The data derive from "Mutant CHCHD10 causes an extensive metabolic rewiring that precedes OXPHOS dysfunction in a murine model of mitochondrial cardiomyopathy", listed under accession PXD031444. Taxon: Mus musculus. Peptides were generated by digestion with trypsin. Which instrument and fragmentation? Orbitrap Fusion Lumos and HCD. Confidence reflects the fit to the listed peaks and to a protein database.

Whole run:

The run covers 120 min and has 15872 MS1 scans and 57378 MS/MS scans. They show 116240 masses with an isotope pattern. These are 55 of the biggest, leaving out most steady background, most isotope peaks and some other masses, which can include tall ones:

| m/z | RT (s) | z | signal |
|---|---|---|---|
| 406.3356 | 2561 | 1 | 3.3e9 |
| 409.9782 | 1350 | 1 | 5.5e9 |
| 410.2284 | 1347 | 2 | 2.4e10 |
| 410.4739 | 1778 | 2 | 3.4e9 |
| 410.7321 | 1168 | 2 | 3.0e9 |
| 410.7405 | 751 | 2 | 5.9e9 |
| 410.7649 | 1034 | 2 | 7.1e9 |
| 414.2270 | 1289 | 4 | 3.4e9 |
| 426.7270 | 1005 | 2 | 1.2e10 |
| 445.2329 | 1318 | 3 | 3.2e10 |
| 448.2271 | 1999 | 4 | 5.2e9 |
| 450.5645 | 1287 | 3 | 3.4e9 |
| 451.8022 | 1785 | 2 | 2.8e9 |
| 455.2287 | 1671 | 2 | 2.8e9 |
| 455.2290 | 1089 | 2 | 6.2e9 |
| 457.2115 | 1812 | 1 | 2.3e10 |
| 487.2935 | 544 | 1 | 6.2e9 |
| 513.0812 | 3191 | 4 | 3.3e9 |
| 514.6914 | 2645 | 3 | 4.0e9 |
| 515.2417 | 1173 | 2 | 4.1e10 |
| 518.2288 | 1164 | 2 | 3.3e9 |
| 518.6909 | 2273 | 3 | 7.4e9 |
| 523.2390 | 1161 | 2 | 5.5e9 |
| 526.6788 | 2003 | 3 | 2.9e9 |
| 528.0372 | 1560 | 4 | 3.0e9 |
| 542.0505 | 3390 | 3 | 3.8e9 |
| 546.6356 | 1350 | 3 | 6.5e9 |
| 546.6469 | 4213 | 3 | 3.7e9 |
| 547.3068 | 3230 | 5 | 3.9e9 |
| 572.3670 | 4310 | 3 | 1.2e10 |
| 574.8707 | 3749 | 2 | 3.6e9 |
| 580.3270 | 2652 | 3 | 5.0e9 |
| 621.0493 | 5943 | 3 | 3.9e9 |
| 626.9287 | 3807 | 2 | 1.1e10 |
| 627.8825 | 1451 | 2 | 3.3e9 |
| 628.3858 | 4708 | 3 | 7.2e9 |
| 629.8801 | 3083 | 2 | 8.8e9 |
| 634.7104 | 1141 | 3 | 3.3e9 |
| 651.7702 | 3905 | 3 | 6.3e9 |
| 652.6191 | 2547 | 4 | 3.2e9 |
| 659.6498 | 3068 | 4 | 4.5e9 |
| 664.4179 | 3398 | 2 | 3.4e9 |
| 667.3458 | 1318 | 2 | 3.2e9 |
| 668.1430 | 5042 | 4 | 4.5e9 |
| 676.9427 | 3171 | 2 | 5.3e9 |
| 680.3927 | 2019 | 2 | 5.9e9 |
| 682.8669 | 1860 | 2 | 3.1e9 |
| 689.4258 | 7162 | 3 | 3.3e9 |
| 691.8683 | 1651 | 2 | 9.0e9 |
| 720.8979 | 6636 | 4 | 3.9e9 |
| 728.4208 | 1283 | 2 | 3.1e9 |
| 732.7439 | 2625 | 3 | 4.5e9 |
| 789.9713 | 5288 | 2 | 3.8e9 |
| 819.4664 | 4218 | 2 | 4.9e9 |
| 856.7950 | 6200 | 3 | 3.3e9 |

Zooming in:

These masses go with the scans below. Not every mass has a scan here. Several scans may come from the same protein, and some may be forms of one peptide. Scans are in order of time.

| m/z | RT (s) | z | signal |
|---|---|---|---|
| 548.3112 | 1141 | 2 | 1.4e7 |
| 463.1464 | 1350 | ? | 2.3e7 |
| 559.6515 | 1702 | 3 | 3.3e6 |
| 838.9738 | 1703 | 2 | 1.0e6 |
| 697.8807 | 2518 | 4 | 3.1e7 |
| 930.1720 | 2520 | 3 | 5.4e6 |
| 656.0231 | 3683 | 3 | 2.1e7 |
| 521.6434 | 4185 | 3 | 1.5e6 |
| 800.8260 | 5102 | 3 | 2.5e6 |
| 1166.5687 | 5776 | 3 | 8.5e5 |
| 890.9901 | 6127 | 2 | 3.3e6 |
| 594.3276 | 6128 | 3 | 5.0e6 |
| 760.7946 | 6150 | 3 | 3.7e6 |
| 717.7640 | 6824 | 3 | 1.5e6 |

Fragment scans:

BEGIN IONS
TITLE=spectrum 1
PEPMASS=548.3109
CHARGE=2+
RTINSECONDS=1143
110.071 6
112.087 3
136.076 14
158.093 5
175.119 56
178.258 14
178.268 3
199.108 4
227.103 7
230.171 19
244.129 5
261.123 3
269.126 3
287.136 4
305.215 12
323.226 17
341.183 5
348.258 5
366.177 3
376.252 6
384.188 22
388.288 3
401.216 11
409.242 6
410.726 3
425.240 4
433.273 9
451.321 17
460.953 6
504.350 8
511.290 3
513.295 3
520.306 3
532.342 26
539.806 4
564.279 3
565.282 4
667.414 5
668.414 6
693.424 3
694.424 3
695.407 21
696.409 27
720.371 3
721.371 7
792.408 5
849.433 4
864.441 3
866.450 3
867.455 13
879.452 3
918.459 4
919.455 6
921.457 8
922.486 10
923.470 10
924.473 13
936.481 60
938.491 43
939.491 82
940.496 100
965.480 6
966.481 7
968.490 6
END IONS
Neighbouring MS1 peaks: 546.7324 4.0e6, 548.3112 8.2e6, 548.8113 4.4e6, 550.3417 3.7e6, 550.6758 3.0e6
Peak assignments: {"112.087": "immonium R-NH3", "136.076": "immonium Y", "158.093": "y1-NH3", "175.119": "y1", "287.136": "y2-NH3", "305.215": "intact tag", "348.258": "a1", "376.252": "b1", "384.188": "y3-NH3", "401.216": "y3", "433.273": "b2", "504.350": "a3", "532.342": "b3", "564.279": "y4", "667.414": "a4", "695.407": "b4", "720.371": "y6"}
Call: [TMTpro]-AGVYPER
Confidence: probable

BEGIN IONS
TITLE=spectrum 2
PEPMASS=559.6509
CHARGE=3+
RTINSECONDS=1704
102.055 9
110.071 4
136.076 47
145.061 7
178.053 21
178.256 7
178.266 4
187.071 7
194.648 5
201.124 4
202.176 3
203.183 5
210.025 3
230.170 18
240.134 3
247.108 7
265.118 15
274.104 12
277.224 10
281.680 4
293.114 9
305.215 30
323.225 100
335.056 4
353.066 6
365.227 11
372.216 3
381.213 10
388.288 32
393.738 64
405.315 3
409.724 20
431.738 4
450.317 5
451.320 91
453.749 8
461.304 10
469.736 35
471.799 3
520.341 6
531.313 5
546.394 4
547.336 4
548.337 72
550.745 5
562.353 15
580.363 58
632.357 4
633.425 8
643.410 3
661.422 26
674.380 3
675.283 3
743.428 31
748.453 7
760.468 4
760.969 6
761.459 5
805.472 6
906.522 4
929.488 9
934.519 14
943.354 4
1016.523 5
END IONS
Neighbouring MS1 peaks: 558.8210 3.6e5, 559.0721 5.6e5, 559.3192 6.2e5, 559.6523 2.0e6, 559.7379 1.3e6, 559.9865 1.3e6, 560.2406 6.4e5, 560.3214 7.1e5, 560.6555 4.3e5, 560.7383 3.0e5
Peak assignments: {"102.055": "immonium E", "136.076": "immonium Y", "145.061": "internal SG", "187.071": "internal GE", "201.124": "internal LS", "265.118": "internal EY-CO", "274.104": "internal SGE", "281.680": "y2-H2O^2+", "293.114": "internal EY", "305.215": "intact tag", "372.216": "y3^2+", "451.320": "y1", "520.341": "a2", "531.313": "b2-NH3", "546.394": "internal K[TMTpro]L", "548.337": "b2", "562.353": "y2-H2O", "580.363": "y2", "633.425": "a3", "643.410": "b3-H2O", "661.422": "b3", "743.428": "y3", "748.453": "b4", "805.472": "b5", "906.522": "a6", "929.488": "y5", "934.519": "b6", "1016.523": "y6"}
Call: DK[TMTpro]LSGEYEK[TMTpro]
Confidence: secure

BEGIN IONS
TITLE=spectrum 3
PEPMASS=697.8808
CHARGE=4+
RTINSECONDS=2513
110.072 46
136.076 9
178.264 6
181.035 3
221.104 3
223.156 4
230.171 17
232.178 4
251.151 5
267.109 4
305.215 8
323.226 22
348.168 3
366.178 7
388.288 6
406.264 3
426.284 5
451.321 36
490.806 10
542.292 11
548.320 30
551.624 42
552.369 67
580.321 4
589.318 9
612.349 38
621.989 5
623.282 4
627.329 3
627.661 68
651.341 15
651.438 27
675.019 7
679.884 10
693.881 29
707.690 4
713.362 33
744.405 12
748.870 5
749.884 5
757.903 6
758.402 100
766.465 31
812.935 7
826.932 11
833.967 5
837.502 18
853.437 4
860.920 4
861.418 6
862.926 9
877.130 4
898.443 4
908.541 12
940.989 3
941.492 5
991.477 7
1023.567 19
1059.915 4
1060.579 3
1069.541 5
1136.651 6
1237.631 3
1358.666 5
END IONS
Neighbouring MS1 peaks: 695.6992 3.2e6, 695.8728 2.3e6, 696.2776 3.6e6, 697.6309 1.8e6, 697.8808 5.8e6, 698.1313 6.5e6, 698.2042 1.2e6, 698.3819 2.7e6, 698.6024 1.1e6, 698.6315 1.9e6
Peak assignments: {"110.072": "immonium H", "136.076": "immonium Y", "223.156": "internal HL-CO", "251.151": "internal HL", "267.109": "internal EH", "305.215": "intact tag", "366.178": "internal HLD", "426.284": "b2^2+", "451.321": "y1", "490.806": "b3^2+", "548.320": "b4^2+", "551.624": "b8^3+", "552.369": "y2", "589.318": "b9^3+", "612.349": "b5^2+", "627.661": "b10^3+", "651.341": "b11^3+", "651.438": "y3", "675.019": "b12^3+", "693.881": "b6^2+", "713.362": "b13^3+", "749.884": "b7-NH3^2+", "758.402": "b7^2+", "766.465": "y4", "826.932": "b8^2+", "837.502": "y5", "908.541": "y6", "940.989": "b10^2+", "941.492": "b10^2+ isotope", "1023.567": "y7", "1069.541": "b13^2+", "1136.651": "y8"}
Call: [TMTpro]-NK[TMTpro]EDQYEHLDAADVTK[TMTpro]
Confidence: secure

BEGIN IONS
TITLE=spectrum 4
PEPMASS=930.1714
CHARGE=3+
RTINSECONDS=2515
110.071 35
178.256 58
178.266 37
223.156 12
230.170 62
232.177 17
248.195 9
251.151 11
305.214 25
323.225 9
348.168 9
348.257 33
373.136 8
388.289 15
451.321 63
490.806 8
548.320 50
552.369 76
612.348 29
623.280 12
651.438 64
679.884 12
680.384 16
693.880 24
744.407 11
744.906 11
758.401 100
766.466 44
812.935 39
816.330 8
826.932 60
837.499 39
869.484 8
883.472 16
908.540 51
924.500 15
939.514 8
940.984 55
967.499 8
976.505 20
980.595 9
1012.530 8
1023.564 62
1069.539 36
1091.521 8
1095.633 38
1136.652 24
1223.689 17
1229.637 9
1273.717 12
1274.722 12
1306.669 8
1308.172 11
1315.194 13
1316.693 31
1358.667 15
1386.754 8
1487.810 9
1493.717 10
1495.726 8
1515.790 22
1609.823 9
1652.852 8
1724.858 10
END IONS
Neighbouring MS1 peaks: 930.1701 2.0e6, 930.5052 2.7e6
Same neutral mass as scan 3, in a different charge state and at about the same time. The peaks in common include that scan's y1, y2, y3, y4, y5, y6, y7 and y8.
Peak assignments: {"110.071": "immonium H", "223.156": "internal HL-CO", "251.151": "internal HL", "305.214": "intact tag", "373.136": "internal EDQ", "451.321": "y1", "490.806": "b3^2+", "548.320": "b4^2+", "552.369": "y2", "612.348": "b5^2+", "651.438": "y3", "693.880": "b6^2+", "758.401": "b7^2+", "766.466": "y4", "826.932": "b8^2+", "837.499": "y5", "883.472": "b9^2+", "908.540": "y6", "924.500": "precursor-NH3^3+", "940.984": "b10^2+", "967.499": "b11-H2O^2+", "976.505": "b11^2+", "980.595": "b3", "1023.564": "y7", "1069.539": "b13^2+", "1095.633": "b4", "1136.652": "y8", "1223.689": "b5", "1273.717": "y9", "1274.722": "y9 isotope", "1386.754": "b6", "1487.810": "a7", "1515.790": "b7", "1652.852": "b8"}
Call: [TMTpro]-NK[TMTpro]EDQYEHLDAADVTK[TMTpro]
Confidence: secure

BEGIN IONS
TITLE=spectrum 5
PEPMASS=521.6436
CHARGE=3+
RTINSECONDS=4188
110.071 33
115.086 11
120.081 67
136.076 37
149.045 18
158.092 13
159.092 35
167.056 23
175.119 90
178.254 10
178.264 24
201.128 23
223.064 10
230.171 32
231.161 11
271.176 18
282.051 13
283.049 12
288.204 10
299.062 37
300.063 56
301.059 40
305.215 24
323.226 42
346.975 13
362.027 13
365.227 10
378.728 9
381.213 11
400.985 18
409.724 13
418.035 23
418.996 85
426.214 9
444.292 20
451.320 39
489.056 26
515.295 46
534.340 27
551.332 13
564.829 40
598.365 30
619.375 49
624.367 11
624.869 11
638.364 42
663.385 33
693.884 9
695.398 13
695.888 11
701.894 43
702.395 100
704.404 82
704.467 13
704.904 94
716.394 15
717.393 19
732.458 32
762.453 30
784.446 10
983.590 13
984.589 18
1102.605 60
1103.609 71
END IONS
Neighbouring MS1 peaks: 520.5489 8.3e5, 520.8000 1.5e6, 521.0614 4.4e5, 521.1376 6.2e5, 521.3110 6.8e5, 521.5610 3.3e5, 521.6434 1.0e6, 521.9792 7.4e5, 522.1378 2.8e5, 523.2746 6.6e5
Peak assignments: {"120.081": "immonium F", "158.092": "y1-NH3", "159.092": "immonium W", "175.119": "y1", "231.161": "b1^2+", "271.176": "y2-NH3", "288.204": "y2", "305.215": "intact tag", "515.295": "b6^2+", "534.340": "y4", "564.829": "b7^2+", "598.365": "b3-NH3", "638.364": "b8^2+", "663.385": "y5", "762.453": "y6", "784.446": "b4-NH3", "1102.605": "y9", "1103.609": "y9 isotope"}
Call: [TMTpro]-RPGWVEVFIR
Confidence: secure

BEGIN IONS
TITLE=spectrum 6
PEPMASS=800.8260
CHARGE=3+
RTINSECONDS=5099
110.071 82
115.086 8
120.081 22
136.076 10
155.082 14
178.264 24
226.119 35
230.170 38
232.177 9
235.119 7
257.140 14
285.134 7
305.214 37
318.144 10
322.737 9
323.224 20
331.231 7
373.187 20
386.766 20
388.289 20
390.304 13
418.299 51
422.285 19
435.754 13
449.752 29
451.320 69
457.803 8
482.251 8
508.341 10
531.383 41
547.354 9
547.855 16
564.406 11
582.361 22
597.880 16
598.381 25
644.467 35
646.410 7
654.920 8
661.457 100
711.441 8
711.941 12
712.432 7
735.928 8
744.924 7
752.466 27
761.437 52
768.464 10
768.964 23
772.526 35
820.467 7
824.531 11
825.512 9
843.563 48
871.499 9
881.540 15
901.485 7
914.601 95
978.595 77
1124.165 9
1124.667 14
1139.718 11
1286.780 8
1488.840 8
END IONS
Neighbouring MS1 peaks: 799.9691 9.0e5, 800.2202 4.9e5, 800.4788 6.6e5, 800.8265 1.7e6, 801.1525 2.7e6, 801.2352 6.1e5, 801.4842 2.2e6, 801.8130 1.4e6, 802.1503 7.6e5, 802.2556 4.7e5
Peak assignments: {"305.214": "intact tag", "451.320": "y1", "547.354": "b4^2+", "582.361": "y2", "597.880": "b5^2+", "711.441": "b7^2+", "711.941": "b7^2+ isotope", "752.466": "y4", "768.464": "b8^2+"}
Call: [TMTpro]-K[TMTpro]GWLTINNIGIMK[TMTpro]
Confidence: probable
Looks chimeric with: [TMTpro]-LLLQAAPQFHPGYPLK[TMTpro] (3+, m/z 801.15): b2 531.383, y2 564.406, b3 644.467, y3 661.457, b4 772.526, b5 843.563, y5 881.540, b6 914.601, y6 978.595, b8 1139.718, b9 1286.780

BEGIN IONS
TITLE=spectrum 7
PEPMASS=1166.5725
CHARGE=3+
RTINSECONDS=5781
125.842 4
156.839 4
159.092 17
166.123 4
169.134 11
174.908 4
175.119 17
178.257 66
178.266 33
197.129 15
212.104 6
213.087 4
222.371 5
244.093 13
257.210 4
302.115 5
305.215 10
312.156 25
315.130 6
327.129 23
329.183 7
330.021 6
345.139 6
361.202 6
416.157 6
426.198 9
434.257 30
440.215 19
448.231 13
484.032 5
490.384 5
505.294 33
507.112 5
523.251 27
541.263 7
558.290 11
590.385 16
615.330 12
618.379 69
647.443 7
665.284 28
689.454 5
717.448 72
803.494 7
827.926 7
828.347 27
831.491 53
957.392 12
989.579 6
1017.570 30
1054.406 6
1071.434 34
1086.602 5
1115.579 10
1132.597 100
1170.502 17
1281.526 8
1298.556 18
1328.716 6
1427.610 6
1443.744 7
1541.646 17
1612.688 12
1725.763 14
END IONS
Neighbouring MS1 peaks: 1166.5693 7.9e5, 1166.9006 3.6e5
Peak assignments: {"159.092": "immonium W", "169.134": "internal PV-CO", "175.119": "y1", "197.129": "internal PV", "213.087": "internal DP", "244.093": "internal DQ", "302.115": "internal WD", "305.215": "intact tag", "312.156": "internal DPV", "315.130": "internal ANE", "327.129": "internal DQT-H2O", "329.183": "internal QTV", "345.139": "internal DQT", "361.202": "y2", "416.157": "internal NWD", "434.257": "b1", "440.215": "internal PVDQ", "448.231": "y3", "505.294": "b2", "541.263": "internal PVDQT", "590.385": "a3", "618.379": "b3", "665.284": "y5", "689.454": "a4", "717.448": "b4", "803.494": "a5", "828.347": "y6", "831.491": "b5", "957.392": "y7", "989.579": "a6", "1017.570": "b6", "1054.406": "y8-NH3", "1071.434": "y8", "1115.579": "b7-NH3", "1132.597": "b7", "1170.502": "y9", "1281.526": "y10-NH3", "1298.556": "y10", "1328.716": "b9", "1427.610": "y11", "1443.744": "b10", "1541.646": "y12", "1612.688": "y13", "1725.763": "y14"}
Call: [TMTpro]-EALVNWDPVDQTVLANEQVNEYGC[Carbamidomethyl]SWR at M+1
Confidence: secure

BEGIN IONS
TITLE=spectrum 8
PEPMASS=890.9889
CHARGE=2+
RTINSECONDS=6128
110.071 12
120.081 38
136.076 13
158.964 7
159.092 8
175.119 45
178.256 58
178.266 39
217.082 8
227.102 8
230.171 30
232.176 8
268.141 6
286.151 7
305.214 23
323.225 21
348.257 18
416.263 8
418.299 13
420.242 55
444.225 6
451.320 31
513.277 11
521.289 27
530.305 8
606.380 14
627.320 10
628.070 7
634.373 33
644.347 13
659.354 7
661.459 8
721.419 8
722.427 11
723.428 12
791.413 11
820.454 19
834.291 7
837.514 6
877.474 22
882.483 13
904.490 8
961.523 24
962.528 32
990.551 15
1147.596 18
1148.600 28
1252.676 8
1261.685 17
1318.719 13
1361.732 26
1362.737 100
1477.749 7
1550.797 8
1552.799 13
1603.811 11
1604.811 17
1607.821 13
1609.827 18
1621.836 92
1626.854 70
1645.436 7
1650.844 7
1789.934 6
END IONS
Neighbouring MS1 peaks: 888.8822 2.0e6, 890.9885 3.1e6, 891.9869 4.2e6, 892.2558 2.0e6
Peak assignments: {"120.081": "immonium F", "159.092": "immonium W", "175.119": "y1", "286.151": "y2-NH3", "305.214": "intact tag", "416.263": "y3", "420.242": "b1", "513.277": "y4-NH3", "521.289": "b2", "530.305": "y4", "606.380": "a3", "627.320": "y5-NH3", "634.373": "b3", "644.347": "y5", "791.413": "y6", "820.454": "b4", "877.474": "b5", "882.483": "precursor-NH3^2+", "904.490": "y7", "961.523": "y8", "990.551": "b6", "1147.596": "y9", "1361.732": "y11"}
Call: [TMTpro]-DTLWGLFNNLQR
Confidence: secure

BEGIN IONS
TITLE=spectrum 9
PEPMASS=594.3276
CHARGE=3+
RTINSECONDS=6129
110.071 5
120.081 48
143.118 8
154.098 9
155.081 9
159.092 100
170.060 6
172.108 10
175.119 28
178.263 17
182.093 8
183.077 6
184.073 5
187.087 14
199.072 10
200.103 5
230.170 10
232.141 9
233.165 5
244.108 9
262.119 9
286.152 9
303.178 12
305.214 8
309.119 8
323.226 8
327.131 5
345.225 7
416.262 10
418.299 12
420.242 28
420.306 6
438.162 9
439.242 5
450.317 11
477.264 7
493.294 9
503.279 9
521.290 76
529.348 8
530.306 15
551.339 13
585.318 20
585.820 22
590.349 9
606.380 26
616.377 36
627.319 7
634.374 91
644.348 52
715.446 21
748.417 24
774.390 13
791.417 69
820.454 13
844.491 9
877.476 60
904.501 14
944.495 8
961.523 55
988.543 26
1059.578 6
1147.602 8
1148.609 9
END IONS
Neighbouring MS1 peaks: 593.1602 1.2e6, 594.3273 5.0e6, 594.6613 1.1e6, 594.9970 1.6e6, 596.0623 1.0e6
Same neutral mass as scan 8, in a different charge state and at about the same time. Recurring here: that scan's y1, y3, y4, y5, y6, y7, y8 and y9.
Peak assignments: {"120.081": "immonium F", "159.092": "immonium W", "175.119": "y1", "244.108": "internal WG", "262.119": "internal FN", "286.152": "y2-NH3", "303.178": "y2", "305.214": "intact tag", "416.262": "y3", "420.242": "b1", "493.294": "a2", "503.279": "b2-H2O", "521.290": "b2", "530.306": "y4", "606.380": "a3", "627.319": "y5-NH3", "634.374": "b3", "644.348": "y5", "774.390": "y6-NH3", "791.417": "y6", "820.454": "b4", "877.476": "b5", "904.501": "y7", "944.495": "y8-NH3", "961.523": "y8", "1147.602": "y9", "1148.609": "y9 isotope"}
Call: [TMTpro]-DTLWGLFNNLQR
Confidence: secure

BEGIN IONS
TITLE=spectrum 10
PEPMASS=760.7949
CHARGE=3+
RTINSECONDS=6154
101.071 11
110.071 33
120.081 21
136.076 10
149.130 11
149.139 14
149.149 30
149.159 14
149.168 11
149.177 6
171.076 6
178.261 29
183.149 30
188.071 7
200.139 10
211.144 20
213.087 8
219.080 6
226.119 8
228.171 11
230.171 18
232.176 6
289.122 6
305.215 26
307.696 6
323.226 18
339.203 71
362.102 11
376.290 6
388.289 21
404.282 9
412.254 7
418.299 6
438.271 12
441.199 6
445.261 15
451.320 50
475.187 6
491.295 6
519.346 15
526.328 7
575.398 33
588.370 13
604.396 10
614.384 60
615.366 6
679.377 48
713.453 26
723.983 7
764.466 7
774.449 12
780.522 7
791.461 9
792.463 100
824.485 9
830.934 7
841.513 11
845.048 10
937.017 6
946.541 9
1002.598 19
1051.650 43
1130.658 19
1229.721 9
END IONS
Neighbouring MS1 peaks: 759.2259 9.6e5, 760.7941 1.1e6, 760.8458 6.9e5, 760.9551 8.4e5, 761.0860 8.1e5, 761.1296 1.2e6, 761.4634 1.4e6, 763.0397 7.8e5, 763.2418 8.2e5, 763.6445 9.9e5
Peak assignments: {"101.071": "immonium Q", "136.076": "immonium Y", "183.149": "internal LP-CO", "211.144": "internal LP", "305.215": "intact tag", "307.696": "y2^2+", "339.203": "internal PLQ", "438.271": "internal PLQV", "451.320": "y1", "519.346": "b2", "526.328": "y6^2+", "614.384": "y2", "679.377": "b3", "713.453": "y3", "764.466": "a4", "774.449": "b4-H2O", "792.463": "b4", "824.485": "y4-NH3", "841.513": "y4", "1002.598": "b6", "1051.650": "y6", "1130.658": "b7", "1229.721": "b8"}
Call: [TMTpro]-TLC[Carbamidomethyl]LPLQVPLQVYK[TMTpro]
Confidence: secure

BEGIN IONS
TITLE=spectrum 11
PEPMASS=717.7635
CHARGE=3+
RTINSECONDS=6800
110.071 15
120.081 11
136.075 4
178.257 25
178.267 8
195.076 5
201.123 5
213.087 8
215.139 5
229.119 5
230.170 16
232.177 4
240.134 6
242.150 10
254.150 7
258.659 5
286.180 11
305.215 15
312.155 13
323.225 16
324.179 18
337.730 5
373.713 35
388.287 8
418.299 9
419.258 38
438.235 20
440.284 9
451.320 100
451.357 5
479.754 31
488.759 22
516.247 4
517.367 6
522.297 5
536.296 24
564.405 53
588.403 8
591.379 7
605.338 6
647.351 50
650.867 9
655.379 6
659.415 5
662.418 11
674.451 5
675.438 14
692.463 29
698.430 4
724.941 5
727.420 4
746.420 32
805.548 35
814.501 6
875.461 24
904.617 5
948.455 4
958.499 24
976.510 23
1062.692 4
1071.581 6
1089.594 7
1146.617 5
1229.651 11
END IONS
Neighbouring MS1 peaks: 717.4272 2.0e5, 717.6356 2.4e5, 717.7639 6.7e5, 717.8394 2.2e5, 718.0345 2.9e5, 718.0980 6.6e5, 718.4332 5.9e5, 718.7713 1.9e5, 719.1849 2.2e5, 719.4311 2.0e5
Peak assignments: {"201.123": "internal TV", "215.139": "internal TL", "229.119": "internal VE", "242.150": "internal LQ", "305.215": "intact tag", "419.258": "b1", "451.320": "y1", "564.405": "y2", "647.351": "b3", "674.451": "y3-H2O", "675.438": "y3-NH3", "692.463": "y3", "746.420": "b4", "805.548": "y4", "875.461": "b5", "904.617": "y5", "958.499": "b6-H2O", "976.510": "b6", "1062.692": "y7", "1071.581": "b7-H2O", "1089.594": "b7", "1146.617": "b8", "1229.651": "b9-H2O"}
Call: [TMTpro]-NPMVETLGTVLQLK[TMTpro]
Confidence: secure

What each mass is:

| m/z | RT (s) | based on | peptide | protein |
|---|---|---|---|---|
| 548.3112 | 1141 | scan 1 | [TMTpro]-AGVYPER | Dnm1 |
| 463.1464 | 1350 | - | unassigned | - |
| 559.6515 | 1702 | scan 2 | DK[TMTpro]LSGEYEK[TMTpro] | Hspa4 |
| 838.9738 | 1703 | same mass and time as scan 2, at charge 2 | DK[TMTpro]LSGEYEK[TMTpro] | Hspa4 |
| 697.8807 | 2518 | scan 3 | [TMTpro]-NK[TMTpro]EDQYEHLDAADVTK[TMTpro] | Hspa4 |
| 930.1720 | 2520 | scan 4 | [TMTpro]-NK[TMTpro]EDQYEHLDAADVTK[TMTpro] | Hspa4 |
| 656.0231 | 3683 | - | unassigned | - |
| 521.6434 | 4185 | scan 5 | [TMTpro]-RPGWVEVFIR | Mavs |
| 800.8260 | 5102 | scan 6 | [TMTpro]-K[TMTpro]GWLTINNIGIMK[TMTpro] | Dnm1 |
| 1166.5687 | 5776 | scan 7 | [TMTpro]-EALVNWDPVDQTVLANEQVNEYGC[Carbamidomethyl]SWR at M+1 | Lars2 |
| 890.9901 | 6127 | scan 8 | [TMTpro]-DTLWGLFNNLQR | Mavs |
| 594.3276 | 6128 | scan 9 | [TMTpro]-DTLWGLFNNLQR | Mavs |
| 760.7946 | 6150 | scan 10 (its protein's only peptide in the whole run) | [TMTpro]-TLC[Carbamidomethyl]LPLQVPLQVYK[TMTpro] | Popdc2 (rests on one peptide) |
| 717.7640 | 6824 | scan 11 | [TMTpro]-NPMVETLGTVLQLK[TMTpro] | Ptpn11 |

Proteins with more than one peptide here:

- Scans 1 and 6: 2 peptides of Dynamin-1 (Dnm1, P39053). These scans cover residues 523-535 and 623-629 of its 867 residues.
- Scans 2, 3 and 4: 2 peptides of Heat shock 70 kDa protein 4 (Hspa4, Q61316). These scans cover residues 631-639 and 719-734 of its 841 residues.
- Scans 5, 8 and 9: 2 peptides of Mitochondrial antiviral-signaling protein (Mavs, Q8VCF0). These scans cover residues 53-74 of its 503 residues.